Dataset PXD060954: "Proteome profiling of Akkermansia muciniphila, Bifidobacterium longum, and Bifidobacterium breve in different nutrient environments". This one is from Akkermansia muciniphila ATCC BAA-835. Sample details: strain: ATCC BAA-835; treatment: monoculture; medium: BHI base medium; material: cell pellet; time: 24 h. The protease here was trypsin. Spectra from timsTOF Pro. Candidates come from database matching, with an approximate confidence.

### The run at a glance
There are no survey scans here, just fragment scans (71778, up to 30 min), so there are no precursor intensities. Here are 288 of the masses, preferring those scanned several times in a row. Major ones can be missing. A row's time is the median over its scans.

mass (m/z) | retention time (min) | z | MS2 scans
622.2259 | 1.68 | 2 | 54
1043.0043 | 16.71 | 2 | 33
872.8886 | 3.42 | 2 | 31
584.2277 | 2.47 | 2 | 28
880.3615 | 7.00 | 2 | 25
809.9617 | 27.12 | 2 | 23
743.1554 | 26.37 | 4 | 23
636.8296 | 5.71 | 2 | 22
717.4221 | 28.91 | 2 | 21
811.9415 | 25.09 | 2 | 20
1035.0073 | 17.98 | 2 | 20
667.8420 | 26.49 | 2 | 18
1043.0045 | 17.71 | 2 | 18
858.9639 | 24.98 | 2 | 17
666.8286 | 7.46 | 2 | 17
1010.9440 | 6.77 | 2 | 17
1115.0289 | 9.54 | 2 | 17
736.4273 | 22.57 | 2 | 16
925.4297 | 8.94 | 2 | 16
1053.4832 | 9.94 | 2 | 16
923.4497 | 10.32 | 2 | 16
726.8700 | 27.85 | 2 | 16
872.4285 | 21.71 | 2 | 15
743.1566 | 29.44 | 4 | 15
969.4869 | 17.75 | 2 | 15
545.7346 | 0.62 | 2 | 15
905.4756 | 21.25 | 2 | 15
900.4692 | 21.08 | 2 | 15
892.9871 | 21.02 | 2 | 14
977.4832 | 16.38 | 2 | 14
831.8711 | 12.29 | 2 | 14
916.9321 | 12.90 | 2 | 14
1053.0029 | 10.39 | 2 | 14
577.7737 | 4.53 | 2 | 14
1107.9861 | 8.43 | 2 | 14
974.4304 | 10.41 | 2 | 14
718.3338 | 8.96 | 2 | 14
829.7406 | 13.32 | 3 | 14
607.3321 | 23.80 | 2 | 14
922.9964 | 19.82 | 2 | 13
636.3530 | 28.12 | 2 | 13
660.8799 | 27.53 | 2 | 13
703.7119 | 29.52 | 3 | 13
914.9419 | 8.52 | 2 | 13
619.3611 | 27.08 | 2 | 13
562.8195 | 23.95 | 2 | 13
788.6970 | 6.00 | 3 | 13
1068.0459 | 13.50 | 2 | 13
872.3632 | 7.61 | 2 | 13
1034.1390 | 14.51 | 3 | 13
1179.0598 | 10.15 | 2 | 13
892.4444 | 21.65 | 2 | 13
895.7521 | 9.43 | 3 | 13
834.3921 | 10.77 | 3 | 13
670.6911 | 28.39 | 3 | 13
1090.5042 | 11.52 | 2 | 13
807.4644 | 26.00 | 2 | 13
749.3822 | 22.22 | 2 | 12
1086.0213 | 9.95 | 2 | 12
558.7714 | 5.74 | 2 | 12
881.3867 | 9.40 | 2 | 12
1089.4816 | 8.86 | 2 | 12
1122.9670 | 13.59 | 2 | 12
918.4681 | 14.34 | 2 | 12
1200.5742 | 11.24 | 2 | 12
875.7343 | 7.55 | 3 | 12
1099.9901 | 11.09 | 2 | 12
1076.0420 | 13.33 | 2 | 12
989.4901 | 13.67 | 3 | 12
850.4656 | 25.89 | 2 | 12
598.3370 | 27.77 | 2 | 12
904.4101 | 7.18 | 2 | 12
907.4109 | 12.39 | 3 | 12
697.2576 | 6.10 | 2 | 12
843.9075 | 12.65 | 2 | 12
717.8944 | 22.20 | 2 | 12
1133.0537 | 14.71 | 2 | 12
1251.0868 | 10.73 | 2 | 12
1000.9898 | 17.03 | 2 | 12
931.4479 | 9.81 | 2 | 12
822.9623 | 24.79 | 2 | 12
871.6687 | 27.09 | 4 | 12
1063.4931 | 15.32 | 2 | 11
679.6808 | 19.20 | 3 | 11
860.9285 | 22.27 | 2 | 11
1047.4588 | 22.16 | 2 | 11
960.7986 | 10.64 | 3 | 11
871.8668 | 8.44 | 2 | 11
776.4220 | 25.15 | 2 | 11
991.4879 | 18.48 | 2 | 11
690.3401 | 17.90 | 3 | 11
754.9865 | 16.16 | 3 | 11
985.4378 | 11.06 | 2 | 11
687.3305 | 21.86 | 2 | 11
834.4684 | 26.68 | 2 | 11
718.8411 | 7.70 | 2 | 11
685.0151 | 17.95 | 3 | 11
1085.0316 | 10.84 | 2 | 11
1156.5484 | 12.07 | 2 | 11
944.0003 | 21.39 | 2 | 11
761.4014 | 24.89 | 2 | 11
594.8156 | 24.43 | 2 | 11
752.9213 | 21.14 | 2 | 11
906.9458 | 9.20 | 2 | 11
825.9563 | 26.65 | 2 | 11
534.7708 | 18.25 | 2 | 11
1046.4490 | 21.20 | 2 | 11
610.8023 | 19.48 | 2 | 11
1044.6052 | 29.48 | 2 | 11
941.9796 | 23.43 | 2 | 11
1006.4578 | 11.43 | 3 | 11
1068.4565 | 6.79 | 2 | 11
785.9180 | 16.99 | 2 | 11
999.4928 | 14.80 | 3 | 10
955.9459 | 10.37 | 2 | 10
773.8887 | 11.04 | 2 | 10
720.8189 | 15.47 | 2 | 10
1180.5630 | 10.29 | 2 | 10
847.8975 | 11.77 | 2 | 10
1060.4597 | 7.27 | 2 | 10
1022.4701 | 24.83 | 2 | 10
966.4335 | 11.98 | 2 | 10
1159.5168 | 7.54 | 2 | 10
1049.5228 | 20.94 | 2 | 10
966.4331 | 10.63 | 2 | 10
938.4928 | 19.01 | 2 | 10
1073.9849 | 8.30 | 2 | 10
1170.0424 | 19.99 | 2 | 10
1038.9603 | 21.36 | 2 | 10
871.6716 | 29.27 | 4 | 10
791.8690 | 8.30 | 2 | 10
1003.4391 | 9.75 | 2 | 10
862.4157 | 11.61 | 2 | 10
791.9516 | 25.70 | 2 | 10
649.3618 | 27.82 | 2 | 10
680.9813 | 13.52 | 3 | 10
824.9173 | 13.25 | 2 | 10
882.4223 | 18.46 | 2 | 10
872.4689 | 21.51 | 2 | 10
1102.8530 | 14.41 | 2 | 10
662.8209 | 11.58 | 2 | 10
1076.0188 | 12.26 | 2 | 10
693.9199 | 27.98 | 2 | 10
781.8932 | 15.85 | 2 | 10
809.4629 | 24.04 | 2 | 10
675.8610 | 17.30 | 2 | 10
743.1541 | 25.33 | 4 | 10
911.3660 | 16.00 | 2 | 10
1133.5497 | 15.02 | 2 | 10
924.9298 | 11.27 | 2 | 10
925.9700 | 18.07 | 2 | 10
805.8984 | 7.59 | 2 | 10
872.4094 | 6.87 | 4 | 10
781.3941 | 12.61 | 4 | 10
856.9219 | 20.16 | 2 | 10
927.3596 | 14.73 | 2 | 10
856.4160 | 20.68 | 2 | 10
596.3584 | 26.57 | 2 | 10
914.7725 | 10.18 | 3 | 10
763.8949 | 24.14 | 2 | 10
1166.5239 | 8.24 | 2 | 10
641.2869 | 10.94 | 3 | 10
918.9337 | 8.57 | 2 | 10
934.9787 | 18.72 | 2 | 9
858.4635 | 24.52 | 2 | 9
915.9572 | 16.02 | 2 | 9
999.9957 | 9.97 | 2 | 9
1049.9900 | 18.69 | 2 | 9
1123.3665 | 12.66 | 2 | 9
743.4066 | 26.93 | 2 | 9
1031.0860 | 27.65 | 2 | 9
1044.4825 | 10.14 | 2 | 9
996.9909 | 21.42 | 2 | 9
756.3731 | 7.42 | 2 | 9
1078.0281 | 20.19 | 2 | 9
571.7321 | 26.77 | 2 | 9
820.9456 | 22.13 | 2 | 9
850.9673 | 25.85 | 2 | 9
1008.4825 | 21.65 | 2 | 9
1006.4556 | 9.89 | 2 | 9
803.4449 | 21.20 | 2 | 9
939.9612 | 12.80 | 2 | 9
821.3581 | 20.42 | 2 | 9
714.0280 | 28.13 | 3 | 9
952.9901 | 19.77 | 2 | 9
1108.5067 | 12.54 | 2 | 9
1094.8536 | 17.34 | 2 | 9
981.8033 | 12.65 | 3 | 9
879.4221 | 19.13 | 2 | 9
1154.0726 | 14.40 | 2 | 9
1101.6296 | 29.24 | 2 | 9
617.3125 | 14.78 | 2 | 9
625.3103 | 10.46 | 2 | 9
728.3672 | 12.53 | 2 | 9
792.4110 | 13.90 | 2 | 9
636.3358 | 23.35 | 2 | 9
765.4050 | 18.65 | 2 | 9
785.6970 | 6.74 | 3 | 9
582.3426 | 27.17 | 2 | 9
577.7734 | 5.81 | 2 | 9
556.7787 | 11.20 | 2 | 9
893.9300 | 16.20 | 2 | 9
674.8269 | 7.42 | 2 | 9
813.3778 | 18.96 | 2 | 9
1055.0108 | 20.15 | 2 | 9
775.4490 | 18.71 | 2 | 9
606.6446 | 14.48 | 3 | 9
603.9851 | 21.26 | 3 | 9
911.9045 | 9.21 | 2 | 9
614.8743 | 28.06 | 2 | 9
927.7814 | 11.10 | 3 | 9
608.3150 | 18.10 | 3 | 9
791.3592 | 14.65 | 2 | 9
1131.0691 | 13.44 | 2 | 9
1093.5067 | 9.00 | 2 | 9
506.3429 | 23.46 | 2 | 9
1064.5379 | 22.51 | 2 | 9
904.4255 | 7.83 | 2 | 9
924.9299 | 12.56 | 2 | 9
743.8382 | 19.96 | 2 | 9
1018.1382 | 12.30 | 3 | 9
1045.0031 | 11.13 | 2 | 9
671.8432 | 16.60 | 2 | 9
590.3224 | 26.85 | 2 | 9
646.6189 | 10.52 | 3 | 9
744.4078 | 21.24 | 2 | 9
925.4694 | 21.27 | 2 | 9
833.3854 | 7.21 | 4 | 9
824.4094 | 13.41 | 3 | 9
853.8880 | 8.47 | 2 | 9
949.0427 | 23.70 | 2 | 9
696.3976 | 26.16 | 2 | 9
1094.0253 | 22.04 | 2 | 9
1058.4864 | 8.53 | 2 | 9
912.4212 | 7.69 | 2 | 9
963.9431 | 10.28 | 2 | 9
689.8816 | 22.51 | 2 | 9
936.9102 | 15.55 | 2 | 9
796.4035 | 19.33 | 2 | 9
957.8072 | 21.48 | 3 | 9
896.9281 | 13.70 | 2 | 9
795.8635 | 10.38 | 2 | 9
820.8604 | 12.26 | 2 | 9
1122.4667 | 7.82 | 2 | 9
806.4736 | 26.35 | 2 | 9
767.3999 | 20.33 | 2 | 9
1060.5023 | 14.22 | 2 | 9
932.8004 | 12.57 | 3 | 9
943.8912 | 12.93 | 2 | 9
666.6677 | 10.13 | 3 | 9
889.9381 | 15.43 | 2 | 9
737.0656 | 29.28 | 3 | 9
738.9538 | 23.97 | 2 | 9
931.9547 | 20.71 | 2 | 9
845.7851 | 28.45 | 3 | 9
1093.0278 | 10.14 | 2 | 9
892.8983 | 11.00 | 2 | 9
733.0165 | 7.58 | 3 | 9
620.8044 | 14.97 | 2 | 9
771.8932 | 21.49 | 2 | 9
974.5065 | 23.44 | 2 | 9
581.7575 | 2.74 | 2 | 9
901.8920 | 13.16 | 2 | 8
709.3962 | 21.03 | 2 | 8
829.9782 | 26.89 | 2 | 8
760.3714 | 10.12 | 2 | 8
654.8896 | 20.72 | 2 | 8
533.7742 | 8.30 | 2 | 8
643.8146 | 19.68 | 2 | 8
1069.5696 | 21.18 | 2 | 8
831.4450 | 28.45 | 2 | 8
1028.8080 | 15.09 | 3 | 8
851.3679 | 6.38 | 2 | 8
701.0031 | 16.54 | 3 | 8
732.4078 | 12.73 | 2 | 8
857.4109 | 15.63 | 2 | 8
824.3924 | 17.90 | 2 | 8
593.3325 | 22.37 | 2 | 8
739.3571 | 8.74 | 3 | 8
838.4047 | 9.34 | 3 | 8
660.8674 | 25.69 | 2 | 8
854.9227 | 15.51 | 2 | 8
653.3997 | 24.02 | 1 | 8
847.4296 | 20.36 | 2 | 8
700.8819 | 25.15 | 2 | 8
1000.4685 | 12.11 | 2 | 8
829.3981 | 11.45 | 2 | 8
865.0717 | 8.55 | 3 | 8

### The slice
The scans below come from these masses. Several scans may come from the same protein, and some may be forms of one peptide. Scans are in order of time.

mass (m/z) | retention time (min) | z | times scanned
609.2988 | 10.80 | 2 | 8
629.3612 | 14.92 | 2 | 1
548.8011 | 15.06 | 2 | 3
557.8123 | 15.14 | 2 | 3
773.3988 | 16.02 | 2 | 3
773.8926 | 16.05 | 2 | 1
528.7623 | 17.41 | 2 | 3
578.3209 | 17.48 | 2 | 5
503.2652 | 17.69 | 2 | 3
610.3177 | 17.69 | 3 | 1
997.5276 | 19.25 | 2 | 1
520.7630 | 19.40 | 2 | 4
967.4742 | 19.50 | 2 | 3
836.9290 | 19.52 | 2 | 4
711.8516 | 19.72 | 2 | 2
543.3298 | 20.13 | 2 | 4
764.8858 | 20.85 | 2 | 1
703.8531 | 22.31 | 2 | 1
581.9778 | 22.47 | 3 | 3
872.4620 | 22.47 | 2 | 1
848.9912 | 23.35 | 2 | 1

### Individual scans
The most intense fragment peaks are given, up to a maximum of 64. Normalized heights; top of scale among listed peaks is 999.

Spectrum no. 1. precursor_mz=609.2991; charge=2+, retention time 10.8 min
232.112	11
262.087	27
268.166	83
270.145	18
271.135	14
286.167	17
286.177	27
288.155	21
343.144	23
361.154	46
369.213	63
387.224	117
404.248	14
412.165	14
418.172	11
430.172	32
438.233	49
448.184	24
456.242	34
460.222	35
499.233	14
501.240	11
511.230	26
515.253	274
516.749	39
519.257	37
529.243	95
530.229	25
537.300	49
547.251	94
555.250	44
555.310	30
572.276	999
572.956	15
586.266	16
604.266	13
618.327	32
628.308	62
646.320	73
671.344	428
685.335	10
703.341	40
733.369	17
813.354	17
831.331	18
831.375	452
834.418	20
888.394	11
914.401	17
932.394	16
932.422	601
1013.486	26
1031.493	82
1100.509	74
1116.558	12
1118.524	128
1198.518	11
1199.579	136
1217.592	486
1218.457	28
Proposed sequence: VSVTC[Carbamidomethyl]VGPENR
Est. probability: 99%
From: Multifunctional fusion protein (lpxC, B2UNL5)
Annotated peaks: 268.17 [b3-H2O], 270.15 [internal SVT-H2O], 286.18 [b3], 288.16 [internal SVT], 343.14 [internal VTC[Carbamidomethyl]-H2O], 361.15 [internal VTC[Carbamidomethyl]], 369.21 [b4-H2O], 387.22 [b4], 418.17 [internal TC[Carbamidomethyl]VG], 448.18 [internal SVTC[Carbamidomethyl]], 460.22 [internal VTC[Carbamidomethyl]V], 515.25 [y4], 519.26 [a5], 529.24 [b5-H2O], 547.25 [b5], 555.25 [y5-NH3], 572.28 [y5], 618.33 [a6], 628.31 [b6-H2O], 646.32 [b6], 671.34 [y6], 685.34 [b7-H2O], 703.34 [b7], 831.38 [y7], 932.42 [y8], 1013.49 [y9-H2O], 1031.49 [y9], 1100.51 [y10-H2O], 1118.52 [y10], 1217.59 [p]

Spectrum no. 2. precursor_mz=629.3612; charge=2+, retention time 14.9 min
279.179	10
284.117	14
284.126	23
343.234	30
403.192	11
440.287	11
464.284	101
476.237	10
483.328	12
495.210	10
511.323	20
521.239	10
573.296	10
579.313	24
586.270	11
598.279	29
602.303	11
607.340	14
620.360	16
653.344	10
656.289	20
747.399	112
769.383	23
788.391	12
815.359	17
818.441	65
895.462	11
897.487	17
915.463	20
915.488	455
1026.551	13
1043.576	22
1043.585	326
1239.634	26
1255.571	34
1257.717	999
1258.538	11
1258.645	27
Proposed sequence: TLKPAPADFGIK
Est. probability: 99%
From: Multifunctional fusion protein (lpxC, B2UNL5)
Annotated peaks: 343.23 [b3], 440.29 [b4], 464.28 [y4], 483.33 [a5], 511.32 [b5], 579.31 [y5], 620.36 [p-H2O^2], 747.40 [y7], 818.44 [y8], 897.49 [y9-H2O], 915.49 [y9], 1026.55 [y10-NH3], 1043.59 [y10], 1257.72 [p]

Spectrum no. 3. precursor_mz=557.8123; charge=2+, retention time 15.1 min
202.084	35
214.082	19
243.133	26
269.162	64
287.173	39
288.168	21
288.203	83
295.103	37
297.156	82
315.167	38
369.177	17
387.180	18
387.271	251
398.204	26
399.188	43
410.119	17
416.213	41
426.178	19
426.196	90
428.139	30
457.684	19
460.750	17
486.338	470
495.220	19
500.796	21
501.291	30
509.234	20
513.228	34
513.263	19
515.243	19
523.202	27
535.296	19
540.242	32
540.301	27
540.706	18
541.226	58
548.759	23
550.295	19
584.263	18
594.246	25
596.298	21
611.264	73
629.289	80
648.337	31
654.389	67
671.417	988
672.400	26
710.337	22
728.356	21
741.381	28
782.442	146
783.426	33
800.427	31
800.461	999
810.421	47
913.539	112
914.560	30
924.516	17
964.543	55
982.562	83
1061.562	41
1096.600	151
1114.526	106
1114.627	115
Proposed sequence: GGSLENAVVIR
Est. probability: 99%
From: Multifunctional fusion protein (lpxC, B2UNL5)
Annotated peaks: 202.08 [b3], 243.13 [internal LE], 287.17 [a4], 288.20 [y2], 297.16 [b4-H2O], 315.17 [b4], 387.27 [y3], 426.20 [b5-H2O], 486.34 [y4], 500.80 [y9^2], 540.24 [b6-H2O], 541.23 [b6-NH3], 629.29 [b7], 654.39 [y6-NH3], 671.42 [y6], 710.34 [b8-H2O], 728.36 [b8], 782.44 [y7-H2O], 783.43 [y7-NH3], 800.46 [y7], 913.54 [y8], 982.56 [y9-H2O], 1114.63 [p]

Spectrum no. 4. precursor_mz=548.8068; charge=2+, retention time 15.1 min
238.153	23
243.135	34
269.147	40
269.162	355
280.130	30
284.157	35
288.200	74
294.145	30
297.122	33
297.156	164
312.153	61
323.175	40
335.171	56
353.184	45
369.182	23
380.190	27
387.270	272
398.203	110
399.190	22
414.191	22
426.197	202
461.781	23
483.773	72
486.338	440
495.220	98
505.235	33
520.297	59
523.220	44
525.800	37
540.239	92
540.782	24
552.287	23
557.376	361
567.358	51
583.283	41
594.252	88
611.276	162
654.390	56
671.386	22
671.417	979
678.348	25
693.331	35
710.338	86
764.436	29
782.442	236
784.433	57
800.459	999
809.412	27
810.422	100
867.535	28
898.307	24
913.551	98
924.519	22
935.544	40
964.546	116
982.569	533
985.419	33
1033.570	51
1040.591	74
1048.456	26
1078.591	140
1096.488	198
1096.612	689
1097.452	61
Relative to scan 3, the neutral mass is about 18.01 Da lighter. Shared peaks include scan 3's y2, y3, y4, y6, y7 and y8. Shifted by that mass: scan 3's b4 to 297.16, b7 to 611.28, b8 to 710.34.
Proposed sequence: GGS[Dehydrated]LENAVVIR
Est. probability: 90%
From: Multifunctional fusion protein (lpxC, B2UNL5)
Annotated peaks: 243.14 [internal LE], 269.16 [a4], 288.20 [y2], 294.15 [internal S[Dehydrated]LE-H2O], 297.16 [b4], 312.15 [internal S[Dehydrated]LE], 387.27 [y3], 398.20 [a5], 426.20 [b5], 486.34 [y4], 520.30 [y10^2], 540.24 [b6], 557.38 [y5], 583.28 [a7], 594.25 [b7-NH3], 611.28 [b7], 654.39 [y6-NH3], 671.42 [y6], 710.34 [b8], 782.44 [y7-H2O], 800.46 [y7], 809.41 [b9], 913.55 [y8], 964.55 [y9-H2O], 982.57 [y9], 1096.61 [p]

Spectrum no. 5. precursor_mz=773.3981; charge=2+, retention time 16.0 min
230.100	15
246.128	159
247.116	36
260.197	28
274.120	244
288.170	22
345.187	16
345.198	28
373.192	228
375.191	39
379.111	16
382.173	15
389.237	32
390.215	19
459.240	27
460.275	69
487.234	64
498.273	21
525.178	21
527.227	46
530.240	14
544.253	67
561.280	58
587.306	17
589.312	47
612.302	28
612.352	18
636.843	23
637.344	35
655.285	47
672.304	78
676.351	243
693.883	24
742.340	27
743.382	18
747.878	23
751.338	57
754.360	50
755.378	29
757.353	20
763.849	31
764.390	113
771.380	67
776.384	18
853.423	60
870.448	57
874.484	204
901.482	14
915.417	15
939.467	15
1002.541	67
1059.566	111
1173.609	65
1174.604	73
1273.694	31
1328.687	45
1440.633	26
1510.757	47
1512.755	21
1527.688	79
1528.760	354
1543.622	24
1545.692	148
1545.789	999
Proposed sequence: C[Carbamidomethyl]LVNGQVVSEAELK
Est. probability: 99%
From: Multifunctional fusion protein (lpxC, B2UNL5)
Annotated peaks: 246.13 [a2], 260.20 [y2], 274.12 [b2], 345.20 [a3], 373.19 [b3], 389.24 [y3], 459.24 [a4], 460.28 [y4], 487.23 [b4], 527.23 [b5-NH3], 544.25 [b5], 587.31 [y11^2], 589.31 [y5], 636.84 [y12^2], 637.34 [y12^2 13C], 655.29 [b6-NH3], 672.30 [b6], 676.35 [y6], 743.38 [a7], 754.36 [b7-NH3], 764.39 [p-H2O^2], 771.38 [b7], 853.42 [b8-NH3], 870.45 [b8], 874.48 [y8], 939.47 [b9-H2O], 1002.54 [y9], 1059.57 [y10], 1173.61 [y11], 1174.60 [y11 13C], 1545.79 [p]

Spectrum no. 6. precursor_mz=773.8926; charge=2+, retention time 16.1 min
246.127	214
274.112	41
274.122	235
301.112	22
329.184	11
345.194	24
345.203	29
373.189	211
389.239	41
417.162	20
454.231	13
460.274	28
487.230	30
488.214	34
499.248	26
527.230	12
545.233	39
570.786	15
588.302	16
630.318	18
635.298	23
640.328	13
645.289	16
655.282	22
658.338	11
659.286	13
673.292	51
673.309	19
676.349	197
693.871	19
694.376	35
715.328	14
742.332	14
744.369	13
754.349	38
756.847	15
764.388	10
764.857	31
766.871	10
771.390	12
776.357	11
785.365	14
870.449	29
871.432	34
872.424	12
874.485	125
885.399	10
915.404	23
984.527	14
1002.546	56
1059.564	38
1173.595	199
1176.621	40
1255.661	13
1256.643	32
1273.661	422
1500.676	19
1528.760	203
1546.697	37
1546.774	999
Relative to scan 5, the neutral mass is about 0.99 Da heavier. Recurring here: scan 5's b2, b3, y3, y4, y6, y8, y9 and y10. Shifted by that mass: that scan's b4 to 488.21, b5 to 545.23, b6 to 673.29, b8 to 871.43.
Proposed sequence: C[Carbamidomethyl]LVN[Deamidated]GQVVSEAELK
Est. probability: 95%
From: Multifunctional fusion protein (lpxC, B2UNL5)
Annotated peaks: 246.13 [a2], 274.12 [b2], 301.11 [internal N[Deamidated]GQ], 345.19 [a3], 373.19 [b3], 389.24 [y3], 417.16 [internal SEAE], 460.27 [y4], 488.21 [b4], 527.23 [b5-H2O], 545.23 [b5], 655.28 [b6-H2O], 658.34 [y6-H2O], 673.29 [b6], 676.35 [y6], 693.87 [y13^2], 754.35 [b7-H2O], 871.43 [b8], 874.49 [y8], 984.53 [y9-H2O], 1002.55 [y9], 1059.56 [y10], 1255.66 [y12-H2O], 1256.64 [y12-NH3], 1273.66 [y12], 1546.77 [p]

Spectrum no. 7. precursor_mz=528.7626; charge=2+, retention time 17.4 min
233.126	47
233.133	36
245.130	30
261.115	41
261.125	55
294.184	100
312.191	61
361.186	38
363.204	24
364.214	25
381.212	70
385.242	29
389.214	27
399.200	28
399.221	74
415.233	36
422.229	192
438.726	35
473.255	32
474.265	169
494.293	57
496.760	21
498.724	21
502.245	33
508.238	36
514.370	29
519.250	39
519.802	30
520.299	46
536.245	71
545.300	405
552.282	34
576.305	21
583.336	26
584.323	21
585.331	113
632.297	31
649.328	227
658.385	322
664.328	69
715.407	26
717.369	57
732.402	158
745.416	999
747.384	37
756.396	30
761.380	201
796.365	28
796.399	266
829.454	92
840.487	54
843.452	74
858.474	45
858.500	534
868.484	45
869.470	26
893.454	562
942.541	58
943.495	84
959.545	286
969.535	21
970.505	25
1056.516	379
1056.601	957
Proposed sequence: YPFLM[Oxidation]VDR
Est. probability: 99%
From: Multifunctional fusion protein (lpxC, B2UNL5)
Annotated peaks: 233.13 [a2], 261.13 [b2], 389.21 [y3], 438.73 [y7-NH3^2], 496.76 [p-CH4SO^2], 536.25 [y4], 585.33 [y5-CH4SO], 632.30 [y5-NH3], 649.33 [y5], 732.40 [y6-CH4SO], 796.40 [y6], 829.45 [y7-CH4SO], 893.45 [y7], 1056.52 [p]
Probably mixed in: PTISLALGER (2+, m/z 528.80): 312.19 [b3], 399.22 [b4], 474.27 [y4], 545.30 [y5], 658.39 [y6], 745.42 [y7], 858.50 [y8], 959.55 [y9]

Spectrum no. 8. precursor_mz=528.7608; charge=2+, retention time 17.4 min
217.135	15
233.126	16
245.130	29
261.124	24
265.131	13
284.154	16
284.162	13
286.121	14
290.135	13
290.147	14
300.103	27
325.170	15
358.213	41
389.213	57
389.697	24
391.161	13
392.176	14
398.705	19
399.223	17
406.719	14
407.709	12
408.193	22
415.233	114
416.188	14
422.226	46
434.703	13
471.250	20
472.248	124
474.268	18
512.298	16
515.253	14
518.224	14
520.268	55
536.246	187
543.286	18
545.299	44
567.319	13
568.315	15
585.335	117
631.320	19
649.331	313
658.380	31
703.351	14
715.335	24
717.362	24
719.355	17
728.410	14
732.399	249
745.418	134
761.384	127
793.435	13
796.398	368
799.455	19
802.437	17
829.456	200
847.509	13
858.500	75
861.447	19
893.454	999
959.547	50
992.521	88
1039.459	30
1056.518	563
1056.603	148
The same precursor as scan 7 and at about the same time. Recurring here: scan 7's b2, y3, y4, y5, y6 and y7.
Proposed sequence: YPFLM[Oxidation]VDR
Est. probability: 99%
From: Multifunctional fusion protein (lpxC, B2UNL5)
Annotated peaks: 217.14 [internal PF-CO], 233.13 [a2], 245.13 [internal PF], 261.12 [b2], 290.15 [y2], 325.17 [y5^2], 358.21 [internal PFL], 389.21 [y3], 389.70 [y6-H2O^2], 398.71 [y6^2], 408.19 [b3], 472.25 [y4-CH4SO], 536.25 [y4], 585.34 [y5-CH4SO], 631.32 [y5-H2O], 649.33 [y5], 732.40 [y6-CH4SO], 796.40 [y6], 829.46 [y7-CH4SO], 893.45 [y7], 1056.52 [p]
Probably mixed in: PTISLALGER (2+, m/z 528.80): 399.22 [b4], 474.27 [y4], 545.30 [y5], 745.42 [y7], 858.50 [y8], 959.55 [y9]

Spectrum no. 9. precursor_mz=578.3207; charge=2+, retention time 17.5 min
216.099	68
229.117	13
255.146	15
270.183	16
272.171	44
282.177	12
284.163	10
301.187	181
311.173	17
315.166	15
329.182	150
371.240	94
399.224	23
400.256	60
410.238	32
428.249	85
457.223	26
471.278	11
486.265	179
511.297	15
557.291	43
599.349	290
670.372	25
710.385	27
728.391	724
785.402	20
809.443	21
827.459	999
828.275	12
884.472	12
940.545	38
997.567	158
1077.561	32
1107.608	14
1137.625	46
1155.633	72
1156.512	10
Proposed sequence: SAGIVELDVPR
Est. probability: 99%
From: Multifunctional fusion protein (lpxC, B2UNL5)
Annotated peaks: 216.10 [b3], 229.12 [internal VE], 255.15 [y2-NH3], 272.17 [y2], 301.19 [a4], 311.17 [b4-H2O], 329.18 [b4], 371.24 [y3], 399.22 [internal GIVE], 400.26 [a5], 410.24 [b5-H2O], 428.25 [b5], 486.27 [y4], 557.29 [b6], 599.35 [y5], 670.37 [b7], 710.39 [y6-H2O], 728.39 [y6], 785.40 [b8], 809.44 [y7-H2O], 827.46 [y7], 884.47 [b9], 940.55 [y8], 997.57 [y9], 1155.63 [p]

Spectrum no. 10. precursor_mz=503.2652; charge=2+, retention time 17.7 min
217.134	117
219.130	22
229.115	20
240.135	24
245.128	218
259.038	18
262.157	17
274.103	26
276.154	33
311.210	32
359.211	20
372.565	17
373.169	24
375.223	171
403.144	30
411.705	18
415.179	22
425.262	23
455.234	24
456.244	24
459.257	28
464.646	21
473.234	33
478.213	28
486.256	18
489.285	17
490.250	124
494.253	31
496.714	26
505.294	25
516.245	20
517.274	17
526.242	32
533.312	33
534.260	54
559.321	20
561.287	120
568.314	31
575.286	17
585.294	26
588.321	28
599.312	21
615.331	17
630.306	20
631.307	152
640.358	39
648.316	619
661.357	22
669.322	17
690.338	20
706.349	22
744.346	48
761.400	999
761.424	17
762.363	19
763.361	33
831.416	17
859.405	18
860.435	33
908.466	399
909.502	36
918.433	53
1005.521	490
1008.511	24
Proposed sequence: PFISADVEK
Est. probability: 99%
From: Multifunctional fusion protein (lpxC, B2UNL5)
Annotated peaks: 217.13 [a2], 245.13 [b2], 274.10 [internal SAD], 276.15 [y2], 373.17 [internal SADV], 375.22 [y3], 415.18 [internal ADVE], 490.25 [y4], 494.25 [p-H2O^2], 561.29 [y5], 630.31 [y6-H2O], 631.31 [b6], 648.32 [y6], 761.40 [y7], 908.47 [y8], 1005.52 [p]

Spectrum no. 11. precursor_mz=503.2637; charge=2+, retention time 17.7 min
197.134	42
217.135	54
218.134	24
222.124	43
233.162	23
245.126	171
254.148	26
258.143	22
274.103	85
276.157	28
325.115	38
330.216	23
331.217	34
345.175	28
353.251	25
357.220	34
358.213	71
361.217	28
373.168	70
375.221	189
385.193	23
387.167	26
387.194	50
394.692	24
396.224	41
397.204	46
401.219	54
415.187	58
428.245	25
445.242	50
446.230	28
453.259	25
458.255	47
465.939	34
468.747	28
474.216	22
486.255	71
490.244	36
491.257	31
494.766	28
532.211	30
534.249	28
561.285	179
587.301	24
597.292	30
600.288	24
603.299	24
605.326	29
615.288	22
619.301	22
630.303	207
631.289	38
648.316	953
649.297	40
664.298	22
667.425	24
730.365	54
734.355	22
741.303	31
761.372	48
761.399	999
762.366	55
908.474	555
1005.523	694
The same precursor as scan 10 and at about the same time. Recurring here: that scan's b2, y2, y3, y4, y5, y6, y7 and y8.
Proposed sequence: PFISADVEK
Est. probability: 99%
From: Multifunctional fusion protein (lpxC, B2UNL5)
Annotated peaks: 217.14 [a2], 245.13 [b2], 258.14 [y2-H2O], 274.10 [internal SAD], 276.16 [y2], 330.22 [a3], 357.22 [y3-H2O], 358.21 [b3], 373.17 [internal SADV], 375.22 [y3], 445.24 [b4], 446.23 [y8-NH3^2], 490.24 [y4], 561.29 [y5], 630.30 [y6-H2O], 631.29 [y6-NH3], 648.32 [y6], 730.37 [b7], 761.40 [y7], 908.47 [y8], 1005.52 [p]

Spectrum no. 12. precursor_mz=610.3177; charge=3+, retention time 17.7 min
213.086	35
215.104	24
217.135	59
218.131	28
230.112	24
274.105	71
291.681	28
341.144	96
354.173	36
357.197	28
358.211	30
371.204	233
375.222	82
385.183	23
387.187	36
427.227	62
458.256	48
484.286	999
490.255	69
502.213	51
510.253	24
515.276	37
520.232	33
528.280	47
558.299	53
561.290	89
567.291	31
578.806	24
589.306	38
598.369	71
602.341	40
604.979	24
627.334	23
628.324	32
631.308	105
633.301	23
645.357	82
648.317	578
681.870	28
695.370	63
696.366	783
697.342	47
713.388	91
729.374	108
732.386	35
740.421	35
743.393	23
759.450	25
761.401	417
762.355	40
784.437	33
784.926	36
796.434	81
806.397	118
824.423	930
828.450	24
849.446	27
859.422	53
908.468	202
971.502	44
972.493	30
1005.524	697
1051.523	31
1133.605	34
Against scan 10, the neutral mass is about 823.42 Da heavier. Recurring here: that scan's y3, y4, y5, y6, y7 and y8.
Proposed sequence: RVDIPDQPFISADVEK
Est. probability: 99%
From: Multifunctional fusion protein (lpxC, B2UNL5)
Annotated peaks: 213.09 [internal PD], 215.10 [internal VD], 341.14 [internal PDQ], 354.17 [b3-NH3], 358.21 [internal PFI], 371.20 [b3], 375.22 [y3], 387.19 [internal ISAD], 484.29 [b4], 490.26 [y4], 561.29 [y5], 567.29 [y10^2], 631.31 [internal PFISAD], 648.32 [y6], 696.37 [b6], 743.39 [y7-H2O], 761.40 [y7], 796.43 [a7], 824.42 [b7], 908.47 [y8], 1005.52 [y9], 1051.52 [b9-NH3]

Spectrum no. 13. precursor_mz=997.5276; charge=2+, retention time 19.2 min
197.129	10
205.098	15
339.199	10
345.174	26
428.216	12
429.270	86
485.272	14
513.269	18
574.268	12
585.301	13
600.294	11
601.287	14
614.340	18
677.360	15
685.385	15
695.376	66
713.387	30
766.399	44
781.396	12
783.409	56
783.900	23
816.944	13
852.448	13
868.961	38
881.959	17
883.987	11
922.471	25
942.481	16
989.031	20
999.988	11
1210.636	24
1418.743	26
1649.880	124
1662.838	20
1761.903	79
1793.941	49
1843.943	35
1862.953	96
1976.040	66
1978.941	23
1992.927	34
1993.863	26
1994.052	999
Proposed sequence: TVGSPASLAGTSLHTGQPVTL
Est. probability: 99%
From: Multifunctional fusion protein (lpxC, B2UNL5)
Annotated peaks: 345.17 [b4], 429.27 [y4], 485.27 [a6], 513.27 [b6], 600.29 [b7], 614.34 [y6], 685.39 [a8], 695.38 [b8-H2O], 713.39 [b8], 766.40 [b9-H2O], 783.41 [b17^2], 816.94 [y17-NH3^2], 852.45 [y8], 868.96 [y18^2], 942.48 [b11], 989.03 [p-NH3^2], 1210.64 [y12], 1649.88 [y17], 1662.84 [b18], 1761.90 [b19], 1793.94 [y19], 1862.95 [b20], 1994.05 [p]

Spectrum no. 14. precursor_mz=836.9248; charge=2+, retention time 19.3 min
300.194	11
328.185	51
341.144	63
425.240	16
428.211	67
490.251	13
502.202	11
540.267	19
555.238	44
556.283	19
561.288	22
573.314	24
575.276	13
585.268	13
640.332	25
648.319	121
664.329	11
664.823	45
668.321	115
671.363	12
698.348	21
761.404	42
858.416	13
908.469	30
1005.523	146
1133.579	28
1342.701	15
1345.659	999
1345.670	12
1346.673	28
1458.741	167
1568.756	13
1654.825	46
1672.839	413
Relative to scan 12, the neutral mass is about 156.10 Da lighter. Recurring here: scan 12's y4, y5, y6, y7, y8 and y9. Shifted by that mass: scan 12's b4 to 328.19 (b3 here), b6 to 540.27 (b5 here), b7 to 668.32 (b6 here).
Proposed sequence: VDIPDQPFISADVEK
Est. probability: 99%
From: Multifunctional fusion protein (lpxC, B2UNL5)
Annotated peaks: 300.19 [a3], 328.19 [b3], 341.14 [internal PDQ], 425.24 [b4], 490.25 [y4], 540.27 [b5], 561.29 [y5], 585.27 [internal PDQPF], 640.33 [a6], 648.32 [y6], 664.33 [y12-H2O^2], 664.82 [y12-NH3^2], 668.32 [b6], 698.35 [internal PDQPFI], 761.40 [y7], 908.47 [y8], 1005.52 [y9], 1133.58 [y10], 1345.66 [y12], 1346.67 [y12 13C], 1458.74 [y13], 1672.84 [p]

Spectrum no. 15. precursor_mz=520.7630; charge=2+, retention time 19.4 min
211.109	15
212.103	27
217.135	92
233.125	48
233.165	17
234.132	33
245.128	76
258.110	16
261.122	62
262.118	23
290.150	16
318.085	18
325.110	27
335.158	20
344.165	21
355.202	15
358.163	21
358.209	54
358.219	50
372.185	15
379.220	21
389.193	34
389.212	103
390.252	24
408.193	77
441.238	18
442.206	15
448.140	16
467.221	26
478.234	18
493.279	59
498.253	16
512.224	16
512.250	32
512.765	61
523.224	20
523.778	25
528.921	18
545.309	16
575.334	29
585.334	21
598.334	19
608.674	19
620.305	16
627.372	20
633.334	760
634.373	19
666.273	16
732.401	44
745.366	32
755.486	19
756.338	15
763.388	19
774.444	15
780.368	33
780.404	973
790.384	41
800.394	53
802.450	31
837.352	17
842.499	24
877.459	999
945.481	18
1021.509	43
Against scan 8, this peptide measures about 16.00 Da lighter. Recurring here: scan 8's b2, b3, y2 and y3. Moved by the same mass: that scan's y5 to 633.33, y6 to 780.40, y7 to 877.46.
Proposed sequence: YPFLMVDR
Est. probability: 98%
From: Multifunctional fusion protein (lpxC, B2UNL5)
Annotated peaks: 217.14 [internal PF-CO], 233.13 [a2], 245.13 [internal PF], 261.12 [b2], 290.15 [y2], 358.21 [internal PFL], 372.19 [y3-NH3], 389.21 [y3], 408.19 [b3], 512.25 [p-NH3^2], 633.33 [y5], 763.39 [y6-NH3], 780.40 [y6], 877.46 [y7]

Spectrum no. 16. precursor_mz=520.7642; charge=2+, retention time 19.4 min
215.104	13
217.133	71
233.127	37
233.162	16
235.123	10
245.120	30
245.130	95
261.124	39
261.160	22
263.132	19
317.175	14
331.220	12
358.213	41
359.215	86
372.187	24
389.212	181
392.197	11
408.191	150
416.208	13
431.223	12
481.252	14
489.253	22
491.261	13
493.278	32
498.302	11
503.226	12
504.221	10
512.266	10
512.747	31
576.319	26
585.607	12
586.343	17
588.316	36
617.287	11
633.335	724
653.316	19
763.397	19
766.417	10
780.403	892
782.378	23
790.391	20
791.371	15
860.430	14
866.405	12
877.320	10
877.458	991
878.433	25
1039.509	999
The same precursor as scan 15 and at about the same time. Shared peaks include scan 15's b2, b3, y3, y5, y6 and y7.
Proposed sequence: YPFLMVDR
Est. probability: 99%
From: Multifunctional fusion protein (lpxC, B2UNL5)
Annotated peaks: 233.13 [a2], 233.16 [internal FL-CO], 245.13 [internal LM], 261.12 [b2], 261.16 [internal FL], 317.18 [y5^2], 358.21 [internal PFL], 372.19 [y3-NH3], 389.21 [y3], 392.20 [internal FLM], 408.19 [b3], 489.25 [internal PFLM], 503.23 [y4-NH3], 588.32 [internal PFLMV], 633.34 [y5], 780.40 [y6], 860.43 [y7-NH3], 866.41 [b7], 877.46 [y7]

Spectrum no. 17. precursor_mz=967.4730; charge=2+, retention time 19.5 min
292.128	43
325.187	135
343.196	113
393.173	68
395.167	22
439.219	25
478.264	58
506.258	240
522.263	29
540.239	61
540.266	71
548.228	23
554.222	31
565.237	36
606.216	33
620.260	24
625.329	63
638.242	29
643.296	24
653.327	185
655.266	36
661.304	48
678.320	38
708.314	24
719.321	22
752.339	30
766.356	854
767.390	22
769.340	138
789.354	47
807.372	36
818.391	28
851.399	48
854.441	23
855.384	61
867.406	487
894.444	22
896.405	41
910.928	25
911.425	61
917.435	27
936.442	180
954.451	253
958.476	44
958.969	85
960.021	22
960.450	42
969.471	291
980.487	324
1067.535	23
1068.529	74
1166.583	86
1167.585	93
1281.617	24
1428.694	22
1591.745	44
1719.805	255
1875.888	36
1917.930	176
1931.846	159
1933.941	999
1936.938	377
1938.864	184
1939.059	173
Proposed sequence: ITQYFDSVITPETYEK
Est. probability: 99%
From: Multifunctional fusion protein (lpxC, B2UNL5)
Annotated peaks: 292.13 [internal QY], 325.19 [b3-H2O], 343.20 [b3], 393.17 [internal TQY], 439.22 [y3], 478.26 [a4], 506.26 [b4], 540.24 [internal TQYF], 540.27 [y4], 554.22 [internal QYFD], 625.33 [a5], 653.33 [b5], 766.36 [y6], 851.40 [y14-H2O^2], 855.38 [b7], 867.41 [y7], 910.93 [y15^2], 936.44 [b8-H2O], 954.45 [b8], 980.49 [y8], 1067.54 [b9], 1166.58 [y10], 1167.59 [y10 13C], 1281.62 [y11], 1428.69 [y12], 1591.75 [y13], 1719.81 [y14], 1933.94 [p]

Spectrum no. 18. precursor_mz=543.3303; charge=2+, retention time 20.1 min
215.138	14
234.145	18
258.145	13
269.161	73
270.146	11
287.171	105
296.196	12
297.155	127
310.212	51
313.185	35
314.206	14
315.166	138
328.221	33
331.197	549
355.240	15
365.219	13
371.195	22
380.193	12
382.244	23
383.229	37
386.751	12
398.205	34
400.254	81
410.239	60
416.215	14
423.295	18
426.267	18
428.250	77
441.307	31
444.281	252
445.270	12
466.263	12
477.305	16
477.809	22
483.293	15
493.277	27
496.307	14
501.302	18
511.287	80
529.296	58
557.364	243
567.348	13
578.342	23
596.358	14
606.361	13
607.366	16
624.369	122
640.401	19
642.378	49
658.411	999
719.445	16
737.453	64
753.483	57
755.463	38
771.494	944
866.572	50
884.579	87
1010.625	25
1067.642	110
Proposed sequence: GGSILTILPSK
Est. probability: 99%
From: Multifunctional fusion protein (lpxC, B2UNL5)
Annotated peaks: 215.14 [internal LT], 234.15 [y2], 258.15 [internal GSI], 287.17 [a4], 296.20 [internal SIL-H2O], 297.16 [b4-H2O], 310.21 [internal ILT-H2O], 313.19 [y3-H2O], 314.21 [internal SIL], 315.17 [b4], 328.22 [internal ILT], 331.20 [y3], 400.25 [a5], 410.24 [b5-H2O], 426.27 [y4-H2O], 428.25 [b5], 441.31 [internal ILTI], 444.28 [y4], 477.31 [y9-H2O^2], 501.30 [a6], 511.29 [b6-H2O], 529.30 [b6], 557.36 [y5], 624.37 [b7-H2O], 640.40 [y6-H2O], 642.38 [b7], 658.41 [y6], 737.45 [b8-H2O], 753.48 [y7-H2O], 755.46 [b8], 771.49 [y7], 866.57 [y8-H2O], 884.58 [y8], 1010.63 [y10-H2O]

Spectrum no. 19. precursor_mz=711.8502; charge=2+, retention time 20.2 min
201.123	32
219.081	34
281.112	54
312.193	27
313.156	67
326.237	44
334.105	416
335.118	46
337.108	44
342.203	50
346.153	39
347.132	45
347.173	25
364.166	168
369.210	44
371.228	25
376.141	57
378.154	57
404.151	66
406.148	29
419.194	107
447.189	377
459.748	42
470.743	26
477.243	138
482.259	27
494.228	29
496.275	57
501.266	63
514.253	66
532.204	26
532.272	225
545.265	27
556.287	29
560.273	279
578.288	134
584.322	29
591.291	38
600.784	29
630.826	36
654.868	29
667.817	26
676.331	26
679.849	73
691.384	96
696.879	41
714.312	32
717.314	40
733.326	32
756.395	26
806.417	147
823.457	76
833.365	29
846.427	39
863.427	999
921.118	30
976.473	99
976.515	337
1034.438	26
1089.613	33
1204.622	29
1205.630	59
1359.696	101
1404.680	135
Proposed sequence: AM[Oxidation]DLIGDLTLC[Carbamidomethyl]GK
Est. probability: 99%
From: Multifunctional fusion protein (lpxC, B2UNL5)
Annotated peaks: 219.08 [b2], 334.11 [b3], 342.20 [internal DLI], 346.15 [y3-H2O], 347.13 [y3-NH3], 364.17 [y3], 419.19 [a4], 447.19 [b4], 477.24 [y4], 496.28 [b5-CH4SO], 560.27 [b5], 578.29 [y5], 667.82 [y12-NH3^2], 676.33 [y12^2], 679.85 [p-CH4SO^2], 691.38 [y6], 714.31 [b7-H2O], 806.42 [y7], 863.43 [y8], 976.52 [y9], 1089.61 [y10], 1204.62 [y11]

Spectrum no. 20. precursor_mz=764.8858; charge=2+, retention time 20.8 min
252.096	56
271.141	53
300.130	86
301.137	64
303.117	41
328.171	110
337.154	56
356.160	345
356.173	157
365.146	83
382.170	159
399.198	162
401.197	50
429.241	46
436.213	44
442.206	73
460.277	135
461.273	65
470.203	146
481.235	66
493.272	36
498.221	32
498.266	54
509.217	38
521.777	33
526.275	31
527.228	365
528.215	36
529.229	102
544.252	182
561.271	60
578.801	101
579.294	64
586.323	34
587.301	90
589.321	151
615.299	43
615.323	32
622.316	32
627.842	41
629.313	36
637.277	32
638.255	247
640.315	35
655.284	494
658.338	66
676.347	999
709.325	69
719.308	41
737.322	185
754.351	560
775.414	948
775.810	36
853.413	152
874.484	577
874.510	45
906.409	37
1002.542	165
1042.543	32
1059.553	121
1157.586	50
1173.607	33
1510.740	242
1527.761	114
Against scan 5, the neutral mass is about 17.02 Da lighter. Recurring here: that scan's y4, y5, y6, y8, y9, y10, y11 and y11^2. Moved by the same mass: scan 5's b3 to 356.16, b4 to 470.20, b5 to 527.23, b6 to 655.28, b7 to 754.35.
Proposed sequence: C[Pyro-carbamidomethyl]LVNGQVVSEAELK
Est. probability: 70%
Other possibilities: something unlisted - 30%
From: Multifunctional fusion protein (lpxC, B2UNL5), if the peptide is right
Annotated peaks: 271.14 [internal VNG], 300.13 [internal NGQ], 328.17 [a3], 356.16 [b3], 399.20 [internal VNGQ], 460.28 [y4], 470.20 [b4], 509.22 [b5-H2O], 521.78 [y10-NH3^2], 527.23 [b5], 578.80 [y11-NH3^2], 587.30 [y11^2], 589.32 [y5], 627.84 [y12-H2O^2], 637.28 [b6-H2O], 638.26 [b6-NH3], 655.28 [b6], 658.34 [y6-H2O], 676.35 [y6], 737.32 [b7-NH3], 754.35 [b7], 775.41 [y7], 853.41 [b8], 874.48 [y8], 1002.54 [y9], 1042.54 [y10-NH3], 1059.55 [y10], 1173.61 [y11]

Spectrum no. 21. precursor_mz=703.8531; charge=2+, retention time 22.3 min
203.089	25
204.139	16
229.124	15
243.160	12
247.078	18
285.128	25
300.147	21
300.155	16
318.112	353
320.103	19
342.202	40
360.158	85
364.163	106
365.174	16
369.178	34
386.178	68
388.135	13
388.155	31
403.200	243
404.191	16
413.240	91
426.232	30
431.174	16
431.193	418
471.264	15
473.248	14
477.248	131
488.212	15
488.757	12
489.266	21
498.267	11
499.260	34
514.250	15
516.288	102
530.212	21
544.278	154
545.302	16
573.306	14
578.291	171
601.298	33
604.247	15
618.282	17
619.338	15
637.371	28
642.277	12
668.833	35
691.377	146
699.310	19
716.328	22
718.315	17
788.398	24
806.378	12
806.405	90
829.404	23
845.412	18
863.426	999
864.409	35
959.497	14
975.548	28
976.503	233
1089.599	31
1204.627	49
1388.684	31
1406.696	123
Against scan 19, this peptide measures about 15.99 Da lighter. Shared peaks include scan 19's y4, y5, y6, y7, y8, y9, y10 and y11. Shifted by that mass: that scan's b2 to 203.09, b3 to 318.11, b4 to 431.19, b5 to 544.28.
Proposed sequence: AMDLIGDLTLC[Carbamidomethyl]GK
Est. probability: 99%
From: Multifunctional fusion protein (lpxC, B2UNL5)
Annotated peaks: 203.09 [b2], 318.11 [b3], 342.20 [internal DLI], 360.16 [internal MDL], 364.16 [y3], 403.20 [a4], 431.19 [b4], 477.25 [y4], 488.76 [y9^2], 544.28 [b5], 545.30 [y10^2], 573.31 [a6], 578.29 [y5], 601.30 [b6], 691.38 [y6], 716.33 [b7], 788.40 [y7-H2O], 806.41 [y7], 829.40 [b8], 845.41 [y8-H2O], 863.43 [y8], 959.50 [y9-NH3], 976.50 [y9], 1089.60 [y10], 1204.63 [y11], 1406.70 [p]

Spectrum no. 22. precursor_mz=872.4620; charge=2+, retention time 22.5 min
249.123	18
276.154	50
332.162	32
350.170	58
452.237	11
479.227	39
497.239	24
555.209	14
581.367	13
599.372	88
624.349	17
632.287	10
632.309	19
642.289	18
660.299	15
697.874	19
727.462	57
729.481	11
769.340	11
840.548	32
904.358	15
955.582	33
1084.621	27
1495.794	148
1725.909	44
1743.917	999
Proposed sequence: TFTFYEDIKPLLEK
Est. probability: 99%
From: Multifunctional fusion protein (lpxC, B2UNL5)
Annotated peaks: 249.12 [b2], 276.15 [y2], 332.16 [b3-H2O], 350.17 [b3], 479.23 [b4-H2O], 497.24 [b4], 555.21 [internal FYED], 581.37 [y5-H2O], 599.37 [y5], 624.35 [y10^2], 632.31 [a5], 642.29 [b5-H2O], 660.30 [b5], 697.87 [y11^2], 727.46 [y6], 840.55 [y7], 904.36 [b7], 955.58 [y8], 1084.62 [y9], 1495.79 [y12], 1743.92 [p]

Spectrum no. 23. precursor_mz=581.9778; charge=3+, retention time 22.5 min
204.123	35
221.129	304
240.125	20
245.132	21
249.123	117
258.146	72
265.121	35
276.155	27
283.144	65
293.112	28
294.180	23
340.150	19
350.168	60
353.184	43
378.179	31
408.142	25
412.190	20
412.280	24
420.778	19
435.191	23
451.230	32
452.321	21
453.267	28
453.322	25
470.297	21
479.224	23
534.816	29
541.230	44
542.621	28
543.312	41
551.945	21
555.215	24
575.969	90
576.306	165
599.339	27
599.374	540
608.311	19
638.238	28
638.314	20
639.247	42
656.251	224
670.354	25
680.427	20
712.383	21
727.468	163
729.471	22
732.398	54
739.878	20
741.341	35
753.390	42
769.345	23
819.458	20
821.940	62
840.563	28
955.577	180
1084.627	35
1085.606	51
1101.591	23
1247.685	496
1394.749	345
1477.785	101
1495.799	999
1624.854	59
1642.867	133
Same neutral mass as scan 22, in a different charge state and at about the same time. The peaks in common include that scan's b3, y2, y5, y6, y7, y8, y9 and y12.
Proposed sequence: TFTFYEDIKPLLEK
Est. probability: 99%
From: Multifunctional fusion protein (lpxC, B2UNL5)
Annotated peaks: 221.13 [a2], 249.12 [b2], 258.15 [y2-H2O], 276.16 [y2], 293.11 [internal YE], 350.17 [b3], 408.14 [internal YED], 420.78 [y7^2], 452.32 [internal IKPL], 453.27 [internal PLLE], 479.22 [b4-H2O], 541.23 [internal TFYE], 575.97 [p-H2O^3], 576.31 [p-NH3^3], 599.37 [y5], 727.47 [y6], 821.94 [y13^2], 840.56 [y7], 955.58 [y8], 1084.63 [y9], 1247.69 [y10], 1394.75 [y11], 1477.79 [y12-H2O], 1495.80 [y12], 1624.85 [y13-H2O], 1642.87 [y13]

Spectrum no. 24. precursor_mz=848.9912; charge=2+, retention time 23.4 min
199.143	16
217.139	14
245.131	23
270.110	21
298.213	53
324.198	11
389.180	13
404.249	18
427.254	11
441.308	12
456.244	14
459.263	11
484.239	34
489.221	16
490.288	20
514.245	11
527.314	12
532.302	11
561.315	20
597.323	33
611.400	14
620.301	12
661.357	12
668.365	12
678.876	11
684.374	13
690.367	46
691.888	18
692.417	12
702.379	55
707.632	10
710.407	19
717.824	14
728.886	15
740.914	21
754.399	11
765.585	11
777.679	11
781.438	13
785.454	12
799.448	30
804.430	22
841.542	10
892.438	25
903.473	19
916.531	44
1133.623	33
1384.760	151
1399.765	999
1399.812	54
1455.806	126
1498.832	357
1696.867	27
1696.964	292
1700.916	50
Proposed sequence: VVVPGDTLIIEAELTK
Est. probability: 99%
From: Multifunctional fusion protein (lpxC, B2UNL5)
Annotated peaks: 199.14 [b2], 270.11 [internal PGD], 298.21 [b3], 427.25 [internal IIEA], 441.31 [internal TLII], 484.24 [internal PGDTL], 490.29 [y4], 561.32 [y5], 597.32 [internal PGDTLI], 668.37 [b7], 690.37 [y6], 691.89 [y13-NH3^2], 740.91 [y14-H2O^2], 781.44 [b8], 785.45 [y7-H2O], 799.45 [y15^2], 916.53 [y8], 1399.77 [y13], 1498.83 [y14], 1696.96 [p]

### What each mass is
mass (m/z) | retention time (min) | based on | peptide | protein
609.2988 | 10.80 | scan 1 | VSVTC[Carbamidomethyl]VGPENR | lpxC
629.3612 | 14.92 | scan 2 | TLKPAPADFGIK | lpxC
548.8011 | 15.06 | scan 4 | GGS[Dehydrated]LENAVVIR | lpxC
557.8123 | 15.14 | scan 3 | GGSLENAVVIR | lpxC
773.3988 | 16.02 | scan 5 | C[Carbamidomethyl]LVNGQVVSEAELK | lpxC
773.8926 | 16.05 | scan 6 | C[Carbamidomethyl]LVN[Deamidated]GQVVSEAELK | lpxC
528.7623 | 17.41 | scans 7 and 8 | YPFLM[Oxidation]VDR | lpxC
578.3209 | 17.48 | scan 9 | SAGIVELDVPR | lpxC
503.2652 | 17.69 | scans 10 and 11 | PFISADVEK | lpxC
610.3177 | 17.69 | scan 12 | RVDIPDQPFISADVEK | lpxC
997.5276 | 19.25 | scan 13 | TVGSPASLAGTSLHTGQPVTL | lpxC
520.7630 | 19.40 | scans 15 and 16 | YPFLMVDR | lpxC
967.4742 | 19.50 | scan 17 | ITQYFDSVITPETYEK | lpxC
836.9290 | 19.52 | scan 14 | VDIPDQPFISADVEK | lpxC
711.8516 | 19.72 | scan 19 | AM[Oxidation]DLIGDLTLC[Carbamidomethyl]GK | lpxC
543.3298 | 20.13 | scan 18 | GGSILTILPSK | lpxC
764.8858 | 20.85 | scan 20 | C[Pyro-carbamidomethyl]LVNGQVVSEAELK (uncertain) | lpxC, if the peptide is right
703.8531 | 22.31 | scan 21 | AMDLIGDLTLC[Carbamidomethyl]GK | lpxC
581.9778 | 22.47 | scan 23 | TFTFYEDIKPLLEK | lpxC
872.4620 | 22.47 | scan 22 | TFTFYEDIKPLLEK | lpxC
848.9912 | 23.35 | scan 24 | VVVPGDTLIIEAELTK | lpxC

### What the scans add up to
- Scans 1, 2, 3, 4, 5, 6, 7, 8, 9, 10, 11, 12, 13, 14, 15, 16, 17, 18, 19, 21, 22, 23 and 24: 15 peptides of Multifunctional fusion protein (lpxC, B2UNL5). These scans cover residues 8-40, 43-58, 118-128, 143-153, 157-183, 190-203, 208-218, 239-251, 311-318, 392-407 and 419-432 of its 438 residues. Scan 20 may belong here too.